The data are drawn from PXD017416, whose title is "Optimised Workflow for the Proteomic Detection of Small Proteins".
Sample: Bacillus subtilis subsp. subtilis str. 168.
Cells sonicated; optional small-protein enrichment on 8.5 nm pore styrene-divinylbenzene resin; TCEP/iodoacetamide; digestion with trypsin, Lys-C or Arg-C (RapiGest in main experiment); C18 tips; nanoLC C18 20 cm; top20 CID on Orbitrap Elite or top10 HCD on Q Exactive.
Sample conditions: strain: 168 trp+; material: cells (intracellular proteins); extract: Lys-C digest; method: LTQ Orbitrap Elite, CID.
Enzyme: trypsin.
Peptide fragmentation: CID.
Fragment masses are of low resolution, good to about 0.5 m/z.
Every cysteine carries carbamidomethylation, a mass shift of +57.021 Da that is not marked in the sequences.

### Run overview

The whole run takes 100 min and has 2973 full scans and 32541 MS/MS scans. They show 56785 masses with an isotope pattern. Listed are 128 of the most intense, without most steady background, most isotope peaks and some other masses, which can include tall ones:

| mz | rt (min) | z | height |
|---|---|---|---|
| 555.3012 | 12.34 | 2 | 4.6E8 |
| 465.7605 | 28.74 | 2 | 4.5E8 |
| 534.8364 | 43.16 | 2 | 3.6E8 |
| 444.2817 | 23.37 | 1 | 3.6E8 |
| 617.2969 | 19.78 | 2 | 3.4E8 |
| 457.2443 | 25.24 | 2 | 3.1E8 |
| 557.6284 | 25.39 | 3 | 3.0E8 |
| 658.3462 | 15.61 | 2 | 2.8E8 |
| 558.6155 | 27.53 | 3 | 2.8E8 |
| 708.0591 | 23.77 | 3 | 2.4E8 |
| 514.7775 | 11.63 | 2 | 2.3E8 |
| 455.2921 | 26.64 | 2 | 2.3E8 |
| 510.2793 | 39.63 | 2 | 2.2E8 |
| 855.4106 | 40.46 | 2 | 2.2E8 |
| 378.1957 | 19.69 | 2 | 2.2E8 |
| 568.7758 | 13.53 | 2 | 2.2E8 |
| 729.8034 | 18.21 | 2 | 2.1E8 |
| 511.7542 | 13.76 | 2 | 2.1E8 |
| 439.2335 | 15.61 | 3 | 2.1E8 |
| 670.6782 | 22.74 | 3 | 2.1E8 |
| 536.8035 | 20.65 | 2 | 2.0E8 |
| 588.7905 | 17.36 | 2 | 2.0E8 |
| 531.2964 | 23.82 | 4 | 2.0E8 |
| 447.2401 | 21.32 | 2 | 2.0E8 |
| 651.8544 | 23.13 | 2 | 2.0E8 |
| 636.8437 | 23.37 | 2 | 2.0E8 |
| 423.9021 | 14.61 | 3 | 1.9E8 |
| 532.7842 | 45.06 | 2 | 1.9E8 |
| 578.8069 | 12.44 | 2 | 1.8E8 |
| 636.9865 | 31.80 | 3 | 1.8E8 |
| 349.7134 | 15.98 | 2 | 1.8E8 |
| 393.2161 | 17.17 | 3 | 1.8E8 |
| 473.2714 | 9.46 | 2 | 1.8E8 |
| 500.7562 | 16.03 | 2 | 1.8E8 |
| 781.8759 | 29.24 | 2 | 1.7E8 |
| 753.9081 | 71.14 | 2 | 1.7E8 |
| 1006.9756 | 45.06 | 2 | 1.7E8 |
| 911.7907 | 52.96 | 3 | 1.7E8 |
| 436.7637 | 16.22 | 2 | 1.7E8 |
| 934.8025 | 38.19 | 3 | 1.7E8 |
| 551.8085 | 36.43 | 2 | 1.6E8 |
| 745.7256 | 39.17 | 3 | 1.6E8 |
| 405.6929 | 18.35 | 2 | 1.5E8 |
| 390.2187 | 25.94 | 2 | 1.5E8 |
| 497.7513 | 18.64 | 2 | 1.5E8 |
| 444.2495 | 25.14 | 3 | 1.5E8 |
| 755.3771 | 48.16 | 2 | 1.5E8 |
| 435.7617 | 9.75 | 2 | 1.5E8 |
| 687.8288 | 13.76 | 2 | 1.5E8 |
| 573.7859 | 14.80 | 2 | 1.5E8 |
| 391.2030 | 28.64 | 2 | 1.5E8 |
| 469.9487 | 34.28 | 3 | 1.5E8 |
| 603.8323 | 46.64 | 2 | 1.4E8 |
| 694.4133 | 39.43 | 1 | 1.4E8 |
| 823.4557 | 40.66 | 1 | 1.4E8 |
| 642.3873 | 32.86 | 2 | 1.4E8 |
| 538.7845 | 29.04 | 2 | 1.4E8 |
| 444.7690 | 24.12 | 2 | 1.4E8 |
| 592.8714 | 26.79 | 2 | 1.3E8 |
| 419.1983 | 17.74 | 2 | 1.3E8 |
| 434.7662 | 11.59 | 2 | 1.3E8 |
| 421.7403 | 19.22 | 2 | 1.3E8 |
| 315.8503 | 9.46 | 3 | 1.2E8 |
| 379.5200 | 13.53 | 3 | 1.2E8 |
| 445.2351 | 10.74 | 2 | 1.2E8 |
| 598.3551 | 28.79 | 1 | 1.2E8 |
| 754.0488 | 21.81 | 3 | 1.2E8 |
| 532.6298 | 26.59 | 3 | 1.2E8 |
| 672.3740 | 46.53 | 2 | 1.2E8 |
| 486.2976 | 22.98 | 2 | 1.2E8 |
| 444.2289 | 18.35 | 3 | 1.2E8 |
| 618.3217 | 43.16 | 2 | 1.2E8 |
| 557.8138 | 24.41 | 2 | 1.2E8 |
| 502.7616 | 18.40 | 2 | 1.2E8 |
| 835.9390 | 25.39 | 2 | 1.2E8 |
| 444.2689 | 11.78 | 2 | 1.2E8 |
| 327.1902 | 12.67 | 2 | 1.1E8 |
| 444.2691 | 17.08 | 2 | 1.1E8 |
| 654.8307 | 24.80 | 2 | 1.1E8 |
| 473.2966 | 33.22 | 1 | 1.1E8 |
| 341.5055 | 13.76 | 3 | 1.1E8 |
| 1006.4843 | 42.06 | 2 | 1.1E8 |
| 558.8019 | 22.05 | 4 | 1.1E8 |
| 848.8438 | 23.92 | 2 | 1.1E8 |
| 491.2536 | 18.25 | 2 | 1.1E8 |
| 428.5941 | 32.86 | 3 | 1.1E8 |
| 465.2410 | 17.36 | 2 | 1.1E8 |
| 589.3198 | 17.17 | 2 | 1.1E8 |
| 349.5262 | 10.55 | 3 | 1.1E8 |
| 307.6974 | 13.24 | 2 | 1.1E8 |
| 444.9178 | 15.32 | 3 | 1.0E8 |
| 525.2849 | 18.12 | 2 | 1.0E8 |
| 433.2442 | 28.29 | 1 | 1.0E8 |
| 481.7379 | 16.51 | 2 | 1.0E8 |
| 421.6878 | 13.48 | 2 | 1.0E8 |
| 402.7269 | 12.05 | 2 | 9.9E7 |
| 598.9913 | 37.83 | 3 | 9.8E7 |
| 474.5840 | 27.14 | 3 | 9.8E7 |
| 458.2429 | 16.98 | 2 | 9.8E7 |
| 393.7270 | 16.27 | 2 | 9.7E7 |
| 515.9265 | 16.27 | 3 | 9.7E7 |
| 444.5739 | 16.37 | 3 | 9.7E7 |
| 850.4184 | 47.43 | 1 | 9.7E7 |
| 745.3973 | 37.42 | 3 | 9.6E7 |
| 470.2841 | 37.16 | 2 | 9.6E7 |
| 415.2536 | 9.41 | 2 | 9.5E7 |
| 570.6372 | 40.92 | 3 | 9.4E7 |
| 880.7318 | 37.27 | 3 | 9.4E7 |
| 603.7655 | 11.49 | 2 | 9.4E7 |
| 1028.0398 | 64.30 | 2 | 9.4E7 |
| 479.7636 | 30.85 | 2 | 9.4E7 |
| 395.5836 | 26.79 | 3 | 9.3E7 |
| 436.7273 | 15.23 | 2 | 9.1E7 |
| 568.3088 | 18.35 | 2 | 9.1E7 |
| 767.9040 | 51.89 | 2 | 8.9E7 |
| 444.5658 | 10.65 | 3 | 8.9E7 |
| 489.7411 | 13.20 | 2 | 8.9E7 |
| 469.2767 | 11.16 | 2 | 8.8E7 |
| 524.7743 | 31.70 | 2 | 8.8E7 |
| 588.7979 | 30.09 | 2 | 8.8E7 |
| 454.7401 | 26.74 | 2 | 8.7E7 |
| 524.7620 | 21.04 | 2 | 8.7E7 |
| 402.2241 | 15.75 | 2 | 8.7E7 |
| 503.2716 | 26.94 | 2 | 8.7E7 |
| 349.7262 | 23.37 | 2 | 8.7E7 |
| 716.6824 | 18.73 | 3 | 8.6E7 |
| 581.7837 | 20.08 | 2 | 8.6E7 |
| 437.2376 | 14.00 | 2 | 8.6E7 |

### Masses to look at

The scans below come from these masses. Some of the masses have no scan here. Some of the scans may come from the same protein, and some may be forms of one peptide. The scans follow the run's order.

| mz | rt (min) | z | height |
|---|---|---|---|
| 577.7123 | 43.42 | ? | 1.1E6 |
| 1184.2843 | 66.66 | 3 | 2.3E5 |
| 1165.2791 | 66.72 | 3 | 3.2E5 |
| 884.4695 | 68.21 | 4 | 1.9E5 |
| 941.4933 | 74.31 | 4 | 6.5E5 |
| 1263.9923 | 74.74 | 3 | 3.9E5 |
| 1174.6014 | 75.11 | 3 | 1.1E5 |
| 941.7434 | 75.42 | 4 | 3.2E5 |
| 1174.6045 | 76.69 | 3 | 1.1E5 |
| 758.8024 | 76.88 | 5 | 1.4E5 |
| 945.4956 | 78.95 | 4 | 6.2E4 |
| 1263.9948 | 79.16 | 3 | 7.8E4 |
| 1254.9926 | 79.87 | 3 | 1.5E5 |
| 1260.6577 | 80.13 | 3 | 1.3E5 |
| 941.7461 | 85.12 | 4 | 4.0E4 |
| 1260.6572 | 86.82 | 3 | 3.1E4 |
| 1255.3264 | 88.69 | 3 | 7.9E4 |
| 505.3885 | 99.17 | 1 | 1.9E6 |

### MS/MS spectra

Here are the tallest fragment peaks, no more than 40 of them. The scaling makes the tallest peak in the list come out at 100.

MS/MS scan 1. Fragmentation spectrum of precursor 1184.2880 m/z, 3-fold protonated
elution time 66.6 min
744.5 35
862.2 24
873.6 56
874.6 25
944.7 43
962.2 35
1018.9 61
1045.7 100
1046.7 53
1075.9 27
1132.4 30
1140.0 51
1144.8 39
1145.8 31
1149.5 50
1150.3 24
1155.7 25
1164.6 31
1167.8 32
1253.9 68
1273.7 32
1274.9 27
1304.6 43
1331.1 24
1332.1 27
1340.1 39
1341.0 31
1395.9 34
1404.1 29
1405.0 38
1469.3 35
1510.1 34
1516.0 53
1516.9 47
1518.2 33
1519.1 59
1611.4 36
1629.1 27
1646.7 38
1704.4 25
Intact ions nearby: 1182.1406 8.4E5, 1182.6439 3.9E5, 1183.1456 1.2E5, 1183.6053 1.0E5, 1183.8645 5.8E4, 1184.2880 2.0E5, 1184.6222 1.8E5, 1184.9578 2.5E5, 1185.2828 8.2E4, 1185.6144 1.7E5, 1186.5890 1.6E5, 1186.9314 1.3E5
Putative IDs:
#1 GGAM[Oxidation]RVPTPNVSLVDLVAELNQEVTAEEVNAALK (prob. 0.90)
Protein: Glyceraldehyde-3-phosphate dehydrogenase 1 (gapA, P09124)
Peak labels: 744.5 (y7), 862.2 (b17^2), 873.6 (y8), 874.6 (y8 M+1), 944.7 (y9), 962.2 (b19^2), 1018.9 (b20^2), 1045.7 (y10), 1046.7 (y10 M+1), 1075.9 (b21^2), 1140.0 (b22^2), 1144.8 (y11), 1145.8 (y11 M+1), 1155.7 (a12), 1253.9 (b24^2), 1273.7 (y12), 1304.6 (b25^2), 1331.1 (b26-H2O^2), 1340.1 (b26^2), 1395.9 (b14), 1404.1 (b27^2), 1516.0 (y14), 1516.9 (y14 M+1), 1518.2 (b29^2), 1629.1 (y15), 1646.7 (b32^2)

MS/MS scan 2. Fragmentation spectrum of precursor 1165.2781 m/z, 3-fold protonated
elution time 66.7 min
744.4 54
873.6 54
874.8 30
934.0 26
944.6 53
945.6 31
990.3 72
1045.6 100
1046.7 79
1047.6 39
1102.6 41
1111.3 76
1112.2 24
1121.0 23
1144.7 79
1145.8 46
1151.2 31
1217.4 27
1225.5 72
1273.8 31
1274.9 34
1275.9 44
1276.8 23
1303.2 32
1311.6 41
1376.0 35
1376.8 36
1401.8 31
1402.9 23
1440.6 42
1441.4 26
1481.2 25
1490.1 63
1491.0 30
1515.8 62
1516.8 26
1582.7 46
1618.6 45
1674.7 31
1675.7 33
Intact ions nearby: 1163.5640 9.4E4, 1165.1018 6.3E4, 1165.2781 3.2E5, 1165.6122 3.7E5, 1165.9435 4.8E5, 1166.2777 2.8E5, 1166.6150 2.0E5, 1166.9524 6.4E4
Compared with scan 1, the neutral mass is about 57.03 Da lighter. The peaks in common include scan 1's y7, y8, y9, y10, y11, y12 and y14. Moved by the same mass, divided by the ion's charge: that scan's b20^2 to 990.3 (b19^2 here), b22^2 to 1111.3 (b21^2 here), b24^2 to 1225.5 (b23^2 here), b25^2 to 1275.9 (b24^2 here), b26^2 to 1311.6 (b25^2 here).
Putative IDs:
#1 GAM[Oxidation]RVPTPNVSLVDLVAELNQEVTAEEVNAALK (prob. 0.90)
Protein: Glyceraldehyde-3-phosphate dehydrogenase 1 (gapA, P09124)
Peak labels: 744.4 (y7), 873.6 (y8), 944.6 (y9), 945.6 (y9 M+1), 990.3 (b19^2), 1045.6 (y10), 1046.7 (y10 M+1), 1111.3 (b21^2), 1144.7 (y11), 1145.8 (y11 M+1), 1225.5 (b23^2), 1273.8 (y12), 1275.9 (b24^2), 1311.6 (b25^2), 1376.0 (b26^2), 1401.8 (y13), 1402.9 (y13 M+1), 1440.6 (b27^2), 1481.2 (b28-H2O^2 or b28-NH3^2), 1490.1 (b28^2), 1515.8 (y14), 1516.8 (y14 M+1), 1582.7 (b30^2), 1674.7 (b32^2)

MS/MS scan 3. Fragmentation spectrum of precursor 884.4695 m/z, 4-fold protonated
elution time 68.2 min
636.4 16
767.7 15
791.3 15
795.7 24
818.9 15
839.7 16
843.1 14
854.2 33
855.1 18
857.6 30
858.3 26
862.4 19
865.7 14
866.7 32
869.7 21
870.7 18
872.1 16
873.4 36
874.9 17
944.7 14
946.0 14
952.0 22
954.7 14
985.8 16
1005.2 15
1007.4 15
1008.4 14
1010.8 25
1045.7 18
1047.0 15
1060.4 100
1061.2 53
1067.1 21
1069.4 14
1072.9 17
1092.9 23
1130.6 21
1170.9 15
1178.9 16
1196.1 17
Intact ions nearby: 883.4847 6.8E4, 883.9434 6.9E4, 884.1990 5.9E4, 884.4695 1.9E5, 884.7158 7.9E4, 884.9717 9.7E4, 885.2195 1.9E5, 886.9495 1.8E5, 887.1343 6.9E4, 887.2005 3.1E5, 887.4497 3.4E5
Compared with scan 1, the neutral mass is about 15.99 Da lighter. Recurring here: that scan's y8 and y10. Moved by the same mass, divided by the ion's charge: scan 1's b17^2 to 854.2, b20^2 to 1010.8.
Putative IDs:
#1 GGAMRVPTPNVSLVDLVAELNQEVTAEEVNAALK (prob. 0.60)
Protein: Glyceraldehyde-3-phosphate dehydrogenase 1 (gapA, P09124), if the peptide is right
Peak labels: 854.2 (b17^2), 873.4 (y8), 1010.8 (b20^2), 1045.7 (y10), 1196.1 (b23^2)

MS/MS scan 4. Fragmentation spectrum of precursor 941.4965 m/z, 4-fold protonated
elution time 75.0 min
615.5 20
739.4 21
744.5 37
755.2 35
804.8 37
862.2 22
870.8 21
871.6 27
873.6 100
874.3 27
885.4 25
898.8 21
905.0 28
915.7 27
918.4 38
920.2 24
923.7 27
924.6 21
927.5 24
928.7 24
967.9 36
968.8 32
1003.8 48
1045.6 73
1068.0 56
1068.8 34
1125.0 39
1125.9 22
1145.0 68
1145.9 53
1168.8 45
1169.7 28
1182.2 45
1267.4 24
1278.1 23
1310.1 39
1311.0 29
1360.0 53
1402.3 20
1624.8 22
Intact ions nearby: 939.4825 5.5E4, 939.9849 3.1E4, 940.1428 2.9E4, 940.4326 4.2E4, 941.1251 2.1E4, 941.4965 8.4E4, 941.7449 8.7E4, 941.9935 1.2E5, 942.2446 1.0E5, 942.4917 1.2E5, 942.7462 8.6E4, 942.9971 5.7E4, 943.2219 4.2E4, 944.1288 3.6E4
Relative to scan 1, the neutral mass is about 212.11 Da heavier. Shared peaks include scan 1's y7, y8 and y10. Shifted by that mass, divided by the ion's charge: scan 1's b17^2 to 967.9 (b19^2 here), b20^2 to 1125.0 (b22^2 here), b24^2 to 1360.0 (b26^2 here), b29^2 to 1624.8 (b31^2 here).
Putative IDs:
#1 LN[Deamidated]GGAMRVPTPNVSLVDLVAELNQEVTAEEVNAALK (prob. 0.55)
#2 LNGGAMRVPTPN[Deamidated]VSLVDLVAELNQEVTAEEVNAALK (prob. 0.10)
These differ only in where the modification sits.
Protein: Glyceraldehyde-3-phosphate dehydrogenase 1 (gapA, P09124), if the peptide is right
Peak labels, assuming the first: 615.5 (y6), 744.5 (y7), 755.2 (b15^2), 804.8 (b16^2), 862.2 (b17^2), 873.6 (y8), 918.4 (b18^2), 927.5 (y9-NH3), 967.9 (b19^2), 1003.8 (b20^2), 1045.6 (y10), 1068.0 (b21^2 or y30-H2O^3), 1125.0 (b22^2), 1278.1 (y24^2), 1310.1 (b25^2), 1360.0 (b26^2), 1624.8 (b31^2)

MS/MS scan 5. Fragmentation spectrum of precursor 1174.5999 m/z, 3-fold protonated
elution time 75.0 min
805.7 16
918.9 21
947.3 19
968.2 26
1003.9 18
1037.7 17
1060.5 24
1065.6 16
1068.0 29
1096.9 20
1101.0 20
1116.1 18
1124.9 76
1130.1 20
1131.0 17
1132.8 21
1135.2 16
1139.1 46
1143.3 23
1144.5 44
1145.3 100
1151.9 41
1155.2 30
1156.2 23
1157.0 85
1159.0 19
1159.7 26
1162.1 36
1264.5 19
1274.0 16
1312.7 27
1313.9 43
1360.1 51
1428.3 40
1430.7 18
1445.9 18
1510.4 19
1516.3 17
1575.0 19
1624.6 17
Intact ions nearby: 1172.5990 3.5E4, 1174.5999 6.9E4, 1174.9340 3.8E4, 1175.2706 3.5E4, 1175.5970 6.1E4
Putative IDs:
#1 LN[Deamidated]GGAMRVPTPNVSLVDLVAELNQEVTAEEVNAA (prob. 0.70)
#2 LNGGAMRVPTPN[Deamidated]VSLVDLVAELNQEVTAEEVNAA (prob. 0.15)
These differ only in where the modification sits.
Protein: Glyceraldehyde-3-phosphate dehydrogenase 1 (gapA, P09124)
Peak labels, assuming the first: 918.9 (b18^2), 968.2 (b19^2), 1003.9 (b20^2), 1068.0 (b21^2), 1124.9 (b22^2), 1360.1 (b26^2), 1445.9 (b28^2), 1510.4 (b29^2), 1575.0 (b30^2), 1624.6 (b31^2)

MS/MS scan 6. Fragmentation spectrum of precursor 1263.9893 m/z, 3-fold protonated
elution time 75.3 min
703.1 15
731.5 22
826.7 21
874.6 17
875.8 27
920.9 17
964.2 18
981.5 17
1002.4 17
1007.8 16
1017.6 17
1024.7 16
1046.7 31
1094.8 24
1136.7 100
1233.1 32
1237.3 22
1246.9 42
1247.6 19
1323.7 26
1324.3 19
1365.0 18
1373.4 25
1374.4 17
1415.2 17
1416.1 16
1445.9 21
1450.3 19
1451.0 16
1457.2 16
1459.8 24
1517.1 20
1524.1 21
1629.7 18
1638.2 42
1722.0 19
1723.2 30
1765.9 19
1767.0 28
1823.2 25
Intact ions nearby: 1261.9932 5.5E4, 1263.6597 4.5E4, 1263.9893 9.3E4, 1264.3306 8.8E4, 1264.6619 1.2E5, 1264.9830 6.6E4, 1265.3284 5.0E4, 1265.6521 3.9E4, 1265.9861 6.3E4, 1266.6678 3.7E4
Putative IDs:
#1 [Formyl]-LNGGAMRVPTPNVSLVDLVAELNQEVTAEEVNAALK (prob. 0.25)
Protein: Glyceraldehyde-3-phosphate dehydrogenase 1 (gapA, P09124), if the peptide is right
Peak labels: 875.8 (b17^2), 981.5 (b19^2), 1323.7 (b25^2), 1373.4 (b26^2), 1450.3 (b28-H2O^2), 1524.1 (b29^2), 1638.2 (b31^2), 1765.9 (b34^2)

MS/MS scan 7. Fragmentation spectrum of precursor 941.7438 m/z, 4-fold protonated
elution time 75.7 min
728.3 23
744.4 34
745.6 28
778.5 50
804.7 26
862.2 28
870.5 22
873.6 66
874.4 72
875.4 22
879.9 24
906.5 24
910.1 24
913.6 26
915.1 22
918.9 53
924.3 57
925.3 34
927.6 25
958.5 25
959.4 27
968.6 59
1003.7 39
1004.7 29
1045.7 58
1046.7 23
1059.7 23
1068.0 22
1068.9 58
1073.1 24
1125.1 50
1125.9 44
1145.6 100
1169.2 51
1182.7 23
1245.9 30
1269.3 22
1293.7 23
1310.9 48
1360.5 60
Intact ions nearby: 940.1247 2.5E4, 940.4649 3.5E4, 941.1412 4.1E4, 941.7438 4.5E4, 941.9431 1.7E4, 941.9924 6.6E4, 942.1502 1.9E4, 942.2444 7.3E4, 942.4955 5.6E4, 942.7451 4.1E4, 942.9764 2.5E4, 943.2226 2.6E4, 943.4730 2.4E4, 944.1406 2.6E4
Putative IDs:
#1 LN[Deamidated]GGAMRVPTPN[Deamidated]VSLVDLVAELNQEVTAEEVNAALK (prob. 0.35)
#2 LN[Deamidated]GGAMR[Deamidated]VPTPNVSLVDLVAELNQEVTAEEVNAALK (prob. 0.15)
#3 LN[Deamidated]GGAMRVPTPNVSLVDLVAELNQEVTAEEVNAALK isolated at M+1 (prob. 0.05)
#4 LN[Deamidated]GGAMRVPTPNVSLVDLVAELNQEVTAEEVN[Deamidated]AALK (prob. 0.05)
Protein: Glyceraldehyde-3-phosphate dehydrogenase 1 (gapA, P09124), if the peptide is right
Peak labels, assuming the first: 744.4 (y7), 873.6 (y8), 910.1 (b18-H2O^2), 915.1 (y17^2), 918.9 (b18^2), 927.6 (y9-NH3), 968.6 (b19^2), 1045.7 (y10), 1046.7 (y10 M+1), 1059.7 (b21-H2O^2), 1068.9 (b21^2), 1125.1 (b22^2), 1310.9 (b25^2), 1360.5 (b26^2)

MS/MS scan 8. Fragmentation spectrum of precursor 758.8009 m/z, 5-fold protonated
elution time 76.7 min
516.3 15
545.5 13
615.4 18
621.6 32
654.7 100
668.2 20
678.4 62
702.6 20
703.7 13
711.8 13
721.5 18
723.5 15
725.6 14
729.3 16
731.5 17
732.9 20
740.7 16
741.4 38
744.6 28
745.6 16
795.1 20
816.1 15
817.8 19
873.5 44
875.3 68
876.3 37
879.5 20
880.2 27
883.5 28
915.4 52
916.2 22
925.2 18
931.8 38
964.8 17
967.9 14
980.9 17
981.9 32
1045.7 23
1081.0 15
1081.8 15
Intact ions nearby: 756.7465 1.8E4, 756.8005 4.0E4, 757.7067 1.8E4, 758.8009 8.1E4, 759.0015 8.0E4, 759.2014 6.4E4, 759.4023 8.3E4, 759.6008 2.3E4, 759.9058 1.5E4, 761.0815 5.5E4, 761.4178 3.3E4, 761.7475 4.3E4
Putative IDs:
#1 [Formyl]-LNGGAMRVPTPNVSLVDLVAELNQEVTAEEVNAALK (prob. 0.25)
#2 LNGGAMRVPT[Formyl]PNVSLVDLVAELNQEVTAEEVNAALK (prob. 0.05)
#3 LNGGAMRVPTPNVS[Formyl]LVDLVAELNQEVTAEEVNAALK (prob. 0.05)
These differ only in where the modification sits.
Protein: Glyceraldehyde-3-phosphate dehydrogenase 1 (gapA, P09124), if the peptide is right
Peak labels, assuming the first: 516.3 (y5), 615.4 (y6), 744.6 (y7), 745.6 (y7 M+1), 873.5 (y8), 879.5 (y16^2), 915.4 (y17^2), 964.8 (y18^2), 981.9 (b19^2), 1045.7 (y10), 1081.8 (b21^2)

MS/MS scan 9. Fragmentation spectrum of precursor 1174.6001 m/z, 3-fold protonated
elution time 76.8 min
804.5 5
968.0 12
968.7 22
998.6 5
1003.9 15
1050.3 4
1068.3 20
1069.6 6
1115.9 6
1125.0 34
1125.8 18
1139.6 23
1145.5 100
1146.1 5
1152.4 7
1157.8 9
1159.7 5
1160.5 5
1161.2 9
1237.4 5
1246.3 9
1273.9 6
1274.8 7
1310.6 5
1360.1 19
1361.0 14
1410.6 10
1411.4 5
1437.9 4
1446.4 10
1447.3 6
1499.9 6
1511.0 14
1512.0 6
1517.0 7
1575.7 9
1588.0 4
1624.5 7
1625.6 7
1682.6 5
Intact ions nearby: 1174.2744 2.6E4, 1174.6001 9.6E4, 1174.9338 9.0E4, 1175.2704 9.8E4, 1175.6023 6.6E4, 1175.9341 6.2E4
Putative IDs:
#1 LN[Deamidated]GGAMRVPTPNVSLVDLVAELNQEVTAEEVNAA (prob. 0.65)
#2 LNGGAMRVPTPN[Deamidated]VSLVDLVAELNQEVTAEEVNAA (prob. 0.05)
These differ only in where the modification sits.
Protein: Glyceraldehyde-3-phosphate dehydrogenase 1 (gapA, P09124), if the peptide is right
Peak labels, assuming the first: 968.0 (b19^2), 998.6 (b10), 1003.9 (b20^2), 1068.3 (b21^2), 1125.0 (b22^2), 1160.5 (y11), 1360.1 (b26^2), 1410.6 (b27^2), 1624.5 (b31^2)

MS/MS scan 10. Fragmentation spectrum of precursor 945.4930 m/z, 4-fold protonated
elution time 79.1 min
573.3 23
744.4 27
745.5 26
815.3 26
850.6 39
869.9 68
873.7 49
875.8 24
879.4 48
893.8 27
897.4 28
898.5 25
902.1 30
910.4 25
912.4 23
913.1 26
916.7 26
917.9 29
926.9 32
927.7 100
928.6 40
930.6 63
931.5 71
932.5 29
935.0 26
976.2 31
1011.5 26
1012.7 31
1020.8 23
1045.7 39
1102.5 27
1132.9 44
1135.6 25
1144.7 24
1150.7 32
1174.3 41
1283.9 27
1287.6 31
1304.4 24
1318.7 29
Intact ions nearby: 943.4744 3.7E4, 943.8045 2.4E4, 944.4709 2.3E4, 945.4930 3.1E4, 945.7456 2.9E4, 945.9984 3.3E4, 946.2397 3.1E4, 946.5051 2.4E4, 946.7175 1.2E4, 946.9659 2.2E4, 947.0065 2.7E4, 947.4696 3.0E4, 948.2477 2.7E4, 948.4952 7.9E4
Putative IDs:
#1 LN[Deamidated]GGAM[Oxidation]RVPTPNVSLVDLVAELNQEVTAEEVNAALK (prob. 0.25)
#2 LNGGAM[Oxidation]RVPTPN[Deamidated]VSLVDLVAELNQEVTAEEVNAALK (prob. 0.10)
These differ only in where the modification sits.
Protein: Glyceraldehyde-3-phosphate dehydrogenase 1 (gapA, P09124), if the peptide is right
Peak labels, assuming the first: 744.4 (y7), 815.3 (y15^2), 869.9 (b17^2), 873.7 (y8), 917.9 (b18-H2O^2), 926.9 (b18^2), 976.2 (b19^2), 1011.5 (b20^2), 1045.7 (y10), 1132.9 (b22^2), 1144.7 (y11)

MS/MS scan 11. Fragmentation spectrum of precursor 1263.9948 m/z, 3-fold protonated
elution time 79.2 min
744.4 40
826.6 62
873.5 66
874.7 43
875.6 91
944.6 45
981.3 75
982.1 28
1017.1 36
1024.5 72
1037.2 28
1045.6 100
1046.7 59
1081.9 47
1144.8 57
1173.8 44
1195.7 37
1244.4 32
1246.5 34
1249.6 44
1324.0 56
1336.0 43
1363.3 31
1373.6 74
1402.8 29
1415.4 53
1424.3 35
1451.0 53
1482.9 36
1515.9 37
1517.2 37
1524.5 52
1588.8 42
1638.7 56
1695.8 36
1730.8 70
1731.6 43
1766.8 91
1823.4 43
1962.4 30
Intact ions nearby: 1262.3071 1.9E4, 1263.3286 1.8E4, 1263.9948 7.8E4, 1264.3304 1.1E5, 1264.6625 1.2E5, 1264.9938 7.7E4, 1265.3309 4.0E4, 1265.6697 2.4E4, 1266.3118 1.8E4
Putative IDs:
#1 [Formyl]-LNGGAMRVPTPNVSLVDLVAELNQEVTAEEVNAALK (prob. 0.15)
#2 LNGGAMRVPT[Formyl]PNVSLVDLVAELNQEVTAEEVNAALK (prob. 0.10)
#3 LNGGAMRVPTPNVS[Formyl]LVDLVAELNQEVTAEEVNAALK (prob. 0.10)
These differ only in where the modification sits.
Protein: Glyceraldehyde-3-phosphate dehydrogenase 1 (gapA, P09124), if the peptide is right
Peak labels, assuming the first: 744.4 (y7), 873.5 (y8), 874.7 (y8 M+1), 875.6 (b17^2), 944.6 (y9), 1017.1 (b20^2), 1045.6 (y10), 1046.7 (y10 M+1), 1081.9 (b21^2), 1144.8 (y11), 1324.0 (b25^2), 1373.6 (b26^2), 1515.9 (y14), 1588.8 (b30^2), 1730.8 (b33^2), 1962.4 (b19)

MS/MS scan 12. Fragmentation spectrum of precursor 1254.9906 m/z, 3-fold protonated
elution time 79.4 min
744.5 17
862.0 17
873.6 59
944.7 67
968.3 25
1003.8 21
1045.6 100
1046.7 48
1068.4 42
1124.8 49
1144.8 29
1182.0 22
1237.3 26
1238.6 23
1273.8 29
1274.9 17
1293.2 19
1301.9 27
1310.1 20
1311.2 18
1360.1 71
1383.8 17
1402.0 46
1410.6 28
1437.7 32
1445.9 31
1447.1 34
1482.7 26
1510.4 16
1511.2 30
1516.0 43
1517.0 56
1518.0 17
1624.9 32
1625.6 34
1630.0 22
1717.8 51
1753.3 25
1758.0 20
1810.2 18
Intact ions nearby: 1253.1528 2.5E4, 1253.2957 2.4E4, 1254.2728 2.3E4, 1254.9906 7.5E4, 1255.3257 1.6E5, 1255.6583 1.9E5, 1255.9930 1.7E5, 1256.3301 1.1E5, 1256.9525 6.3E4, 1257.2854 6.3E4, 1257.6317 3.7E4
Putative IDs:
#1 LN[Deamidated]GGAMRVPTPNVSLVDLVAELNQEVTAEEVNAALK (prob. 0.25)
#2 LNGGAMRVPTPN[Deamidated]VSLVDLVAELNQEVTAEEVNAALK (prob. 0.10)
These differ only in where the modification sits.
Protein: Glyceraldehyde-3-phosphate dehydrogenase 1 (gapA, P09124), if the peptide is right
Peak labels, assuming the first: 744.5 (y7), 862.0 (b17^2), 873.6 (y8), 944.7 (y9), 968.3 (b19^2), 1003.8 (b20^2), 1045.6 (y10), 1046.7 (y10 M+1), 1068.4 (b21^2), 1124.8 (b22^2), 1144.8 (y11), 1182.0 (b23^2), 1273.8 (y12), 1274.9 (y12 M+1), 1310.1 (b25^2), 1360.1 (b26^2), 1402.0 (y13), 1410.6 (b27^2), 1445.9 (b28^2), 1482.7 (y28^2), 1510.4 (b29^2), 1516.0 (y14), 1758.0 (y16)

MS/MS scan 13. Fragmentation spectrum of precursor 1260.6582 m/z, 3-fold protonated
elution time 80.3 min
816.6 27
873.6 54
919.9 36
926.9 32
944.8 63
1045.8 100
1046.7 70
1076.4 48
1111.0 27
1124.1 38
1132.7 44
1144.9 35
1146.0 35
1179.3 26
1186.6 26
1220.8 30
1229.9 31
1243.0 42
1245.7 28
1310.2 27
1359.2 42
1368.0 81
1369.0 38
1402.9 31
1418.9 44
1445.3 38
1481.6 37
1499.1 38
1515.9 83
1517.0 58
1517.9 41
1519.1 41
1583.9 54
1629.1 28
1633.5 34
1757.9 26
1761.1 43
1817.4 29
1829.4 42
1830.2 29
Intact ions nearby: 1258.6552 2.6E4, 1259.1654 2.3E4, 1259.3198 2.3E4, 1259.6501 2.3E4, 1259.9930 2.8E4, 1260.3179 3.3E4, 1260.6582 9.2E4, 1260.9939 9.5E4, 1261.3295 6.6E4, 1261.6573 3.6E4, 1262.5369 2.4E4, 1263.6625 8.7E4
Putative IDs:
#1 LN[Deamidated]GGAM[Oxidation]RVPTPNVSLVDLVAELNQEVTAEEVNAALK isolated at M+1 (prob. 0.75)
#2 LN[Deamidated]GGAM[Oxidation]RVPTPN[Deamidated]VSLVDLVAELNQEVTAEEVNAALK (prob. 0.10)
Protein: Glyceraldehyde-3-phosphate dehydrogenase 1 (gapA, P09124)
Peak labels, assuming the first: 816.6 (b8), 873.6 (y8), 926.9 (b18^2), 944.8 (y9), 1045.8 (y10), 1046.7 (y10 M+1), 1076.4 (b21^2), 1132.7 (b22^2), 1144.9 (y11), 1368.0 (b26^2), 1515.9 (y14), 1517.0 (y14 M+1), 1629.1 (y15), 1757.9 (y16), 1817.4 (b35^2), 1829.4 (y17), 1830.2 (y17 M+1)

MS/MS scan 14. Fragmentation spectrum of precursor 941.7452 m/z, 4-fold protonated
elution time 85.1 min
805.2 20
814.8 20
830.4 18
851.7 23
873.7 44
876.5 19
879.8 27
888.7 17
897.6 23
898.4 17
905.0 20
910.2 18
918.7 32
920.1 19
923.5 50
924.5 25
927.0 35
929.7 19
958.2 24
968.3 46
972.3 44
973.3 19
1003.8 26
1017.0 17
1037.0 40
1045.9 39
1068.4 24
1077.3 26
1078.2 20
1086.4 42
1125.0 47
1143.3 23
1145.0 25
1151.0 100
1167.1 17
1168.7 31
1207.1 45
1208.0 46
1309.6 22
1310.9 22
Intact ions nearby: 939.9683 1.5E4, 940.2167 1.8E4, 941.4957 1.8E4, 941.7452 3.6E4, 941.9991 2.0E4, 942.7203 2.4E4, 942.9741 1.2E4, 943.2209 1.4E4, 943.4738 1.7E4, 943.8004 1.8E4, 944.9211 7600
Putative IDs:
#1 LN[Deamidated]GGAMRVPTPNVSLVDLVAELNQEVTAEEVNAALK isolated at M+1 (prob. 0.50)
#2 LNGGAMRVPTPN[Deamidated]VSLVDLVAELNQEVTAEEVNAALK isolated at M+1 (prob. 0.10)
#3 LN[Deamidated]GGAMRVPTPN[Deamidated]VSLVDLVAELNQEVTAEEVNAALK (prob. 0.10)
A deamidated peptide is hard to tell from a heavier isotope of the unmodified one.
Protein: Glyceraldehyde-3-phosphate dehydrogenase 1 (gapA, P09124), if the peptide is right
Peak labels, assuming the first: 873.7 (y8), 879.8 (b9-H2O or y16^2), 897.6 (b9), 898.4 (b9 M+1), 918.7 (b18^2), 968.3 (b19^2), 1003.8 (b20^2), 1045.9 (y10), 1068.4 (b21^2), 1125.0 (b22^2), 1145.0 (y11)

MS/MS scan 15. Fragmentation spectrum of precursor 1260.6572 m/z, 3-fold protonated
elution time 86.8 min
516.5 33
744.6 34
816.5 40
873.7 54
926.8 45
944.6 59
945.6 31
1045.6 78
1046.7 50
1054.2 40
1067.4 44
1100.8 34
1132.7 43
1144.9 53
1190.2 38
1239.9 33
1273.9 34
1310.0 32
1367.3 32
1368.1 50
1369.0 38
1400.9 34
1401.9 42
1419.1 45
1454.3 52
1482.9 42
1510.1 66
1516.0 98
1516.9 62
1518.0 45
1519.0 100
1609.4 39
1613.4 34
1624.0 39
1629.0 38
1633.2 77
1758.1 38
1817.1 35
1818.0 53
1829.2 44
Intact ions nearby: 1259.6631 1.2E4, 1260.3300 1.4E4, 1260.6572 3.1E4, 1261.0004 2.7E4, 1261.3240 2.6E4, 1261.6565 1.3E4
Putative IDs:
#1 LN[Deamidated]GGAM[Oxidation]RVPTPNVSLVDLVAELNQEVTAEEVNAALK isolated at M+1 (prob. 0.35)
#2 LNGGAM[Oxidation]R[Deamidated]VPTPN[Deamidated]VSLVDLVAELNQEVTAEEVNAALK (prob. 0.30)
#3 LN[Deamidated]GGAM[Oxidation]RVPTPN[Deamidated]VSLVDLVAELNQEVTAEEVNAALK (prob. 0.05)
#4 LN[Deamidated]GGAM[Oxidation]R[Deamidated]VPTPNVSLVDLVAELNQEVTAEEVNAALK (prob. 0.05)
Protein: Glyceraldehyde-3-phosphate dehydrogenase 1 (gapA, P09124), if the peptide is right
Peak labels, assuming the first: 516.5 (y5), 744.6 (y7), 816.5 (b8), 873.7 (y8), 926.8 (b18^2), 944.6 (y9), 945.6 (y9 M+1), 1045.6 (y10), 1046.7 (y10 M+1), 1132.7 (b22^2), 1144.9 (y11), 1273.9 (y12), 1368.1 (b26^2), 1401.9 (y13), 1516.0 (y14), 1516.9 (y14 M+1), 1624.0 (b16), 1629.0 (y15), 1758.1 (y16), 1817.1 (b35^2), 1829.2 (y17)

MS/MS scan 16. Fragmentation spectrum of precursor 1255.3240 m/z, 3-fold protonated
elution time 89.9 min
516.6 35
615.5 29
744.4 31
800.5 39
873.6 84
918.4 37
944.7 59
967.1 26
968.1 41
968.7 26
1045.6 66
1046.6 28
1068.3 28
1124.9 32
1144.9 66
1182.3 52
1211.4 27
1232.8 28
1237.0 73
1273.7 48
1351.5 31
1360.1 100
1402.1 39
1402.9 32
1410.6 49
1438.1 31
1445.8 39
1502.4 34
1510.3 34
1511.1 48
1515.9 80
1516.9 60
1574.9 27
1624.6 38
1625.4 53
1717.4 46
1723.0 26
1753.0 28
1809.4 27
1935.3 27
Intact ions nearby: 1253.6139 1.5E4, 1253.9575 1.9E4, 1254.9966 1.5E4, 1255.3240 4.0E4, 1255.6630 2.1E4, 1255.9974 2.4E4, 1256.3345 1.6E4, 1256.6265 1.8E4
Putative IDs:
#1 LN[Deamidated]GGAMRVPTPNVSLVDLVAELN[Deamidated]QEVTAEEVNAALK (prob. 0.30)
#2 LNGGAMR[Deamidated]VPTPNVSLVDLVAELN[Deamidated]QEVTAEEVNAALK (prob. 0.20)
#3 LN[Deamidated]GGAMRVPTPNVSLVDLVAELNQ[Deamidated]EVTAEEVNAALK (prob. 0.15)
#4 LNGGAMR[Deamidated]VPTPNVSLVDLVAELNQ[Deamidated]EVTAEEVNAALK (prob. 0.10)
These differ only in where the modification sits.
Protein: Glyceraldehyde-3-phosphate dehydrogenase 1 (gapA, P09124), if the peptide is right
Peak labels, assuming the first: 516.6 (y5), 615.5 (y6), 744.4 (y7), 800.5 (b8), 873.6 (y8), 918.4 (b18^2), 944.7 (y9), 968.1 (b19^2), 1045.6 (y10), 1046.6 (y10 M+1), 1068.3 (b21^2), 1124.9 (b22^2), 1144.9 (y11), 1182.3 (b23^2), 1273.7 (y12), 1351.5 (b26-H2O^2), 1410.6 (b27^2), 1511.1 (b29^2), 1516.9 (y14), 1717.4 (b33^2), 1723.0 (b17), 1753.0 (b34^2), 1809.4 (b35^2), 1935.3 (b19)

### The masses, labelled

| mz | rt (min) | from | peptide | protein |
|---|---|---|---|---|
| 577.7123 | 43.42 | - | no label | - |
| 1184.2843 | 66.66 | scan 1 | GGAM[Oxidation]RVPTPNVSLVDLVAELNQEVTAEEVNAALK | gapA |
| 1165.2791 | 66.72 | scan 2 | GAM[Oxidation]RVPTPNVSLVDLVAELNQEVTAEEVNAALK | gapA |
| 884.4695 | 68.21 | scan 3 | GGAMRVPTPNVSLVDLVAELNQEVTAEEVNAALK (uncertain) | gapA, if the peptide is right |
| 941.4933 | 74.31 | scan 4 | LN[Deamidated]GGAMRVPTPNVSLVDLVAELNQEVTAEEVNAALK (uncertain) | gapA, if the peptide is right |
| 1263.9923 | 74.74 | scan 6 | [Formyl]-LNGGAMRVPTPNVSLVDLVAELNQEVTAEEVNAALK (only a guess) | gapA, if the peptide is right |
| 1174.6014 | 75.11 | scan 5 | LN[Deamidated]GGAMRVPTPNVSLVDLVAELNQEVTAEEVNAA (site uncertain) | gapA |
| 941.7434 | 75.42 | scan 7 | LN[Deamidated]GGAMRVPTPN[Deamidated]VSLVDLVAELNQEVTAEEVNAALK (only a guess) | gapA, if the peptide is right |
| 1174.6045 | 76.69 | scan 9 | LN[Deamidated]GGAMRVPTPNVSLVDLVAELNQEVTAEEVNAA (uncertain) | gapA, if the peptide is right |
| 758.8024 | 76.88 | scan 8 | [Formyl]-LNGGAMRVPTPNVSLVDLVAELNQEVTAEEVNAALK (only a guess) | gapA, if the peptide is right |
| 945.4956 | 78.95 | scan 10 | LN[Deamidated]GGAM[Oxidation]RVPTPNVSLVDLVAELNQEVTAEEVNAALK (only a guess) | gapA, if the peptide is right |
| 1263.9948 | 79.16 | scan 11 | [Formyl]-LNGGAMRVPTPNVSLVDLVAELNQEVTAEEVNAALK (only a guess) | gapA, if the peptide is right |
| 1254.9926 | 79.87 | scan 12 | LN[Deamidated]GGAMRVPTPNVSLVDLVAELNQEVTAEEVNAALK (only a guess) | gapA, if the peptide is right |
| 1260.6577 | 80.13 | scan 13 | LN[Deamidated]GGAM[Oxidation]RVPTPNVSLVDLVAELNQEVTAEEVNAALK isolated at M+1 (modification uncertain) | gapA |
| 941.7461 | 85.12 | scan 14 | LN[Deamidated]GGAMRVPTPNVSLVDLVAELNQEVTAEEVNAALK isolated at M+1 (uncertain) | gapA, if the peptide is right |
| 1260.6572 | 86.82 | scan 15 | LN[Deamidated]GGAM[Oxidation]RVPTPNVSLVDLVAELNQEVTAEEVNAALK isolated at M+1 (only a guess) | gapA, if the peptide is right |
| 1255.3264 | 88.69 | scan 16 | LN[Deamidated]GGAMRVPTPNVSLVDLVAELN[Deamidated]QEVTAEEVNAALK (only a guess) | gapA, if the peptide is right |
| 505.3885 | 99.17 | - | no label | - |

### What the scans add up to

- Scans 1, 2, 5 and 13: 4 peptides of Glyceraldehyde-3-phosphate dehydrogenase 1 (gapA, P09124). These scans cover residues 227-262 of its 335 residues. Scans 3, 4, 6, 7, 8, 9, 10, 11, 12, 14, 15 and 16 may belong here too.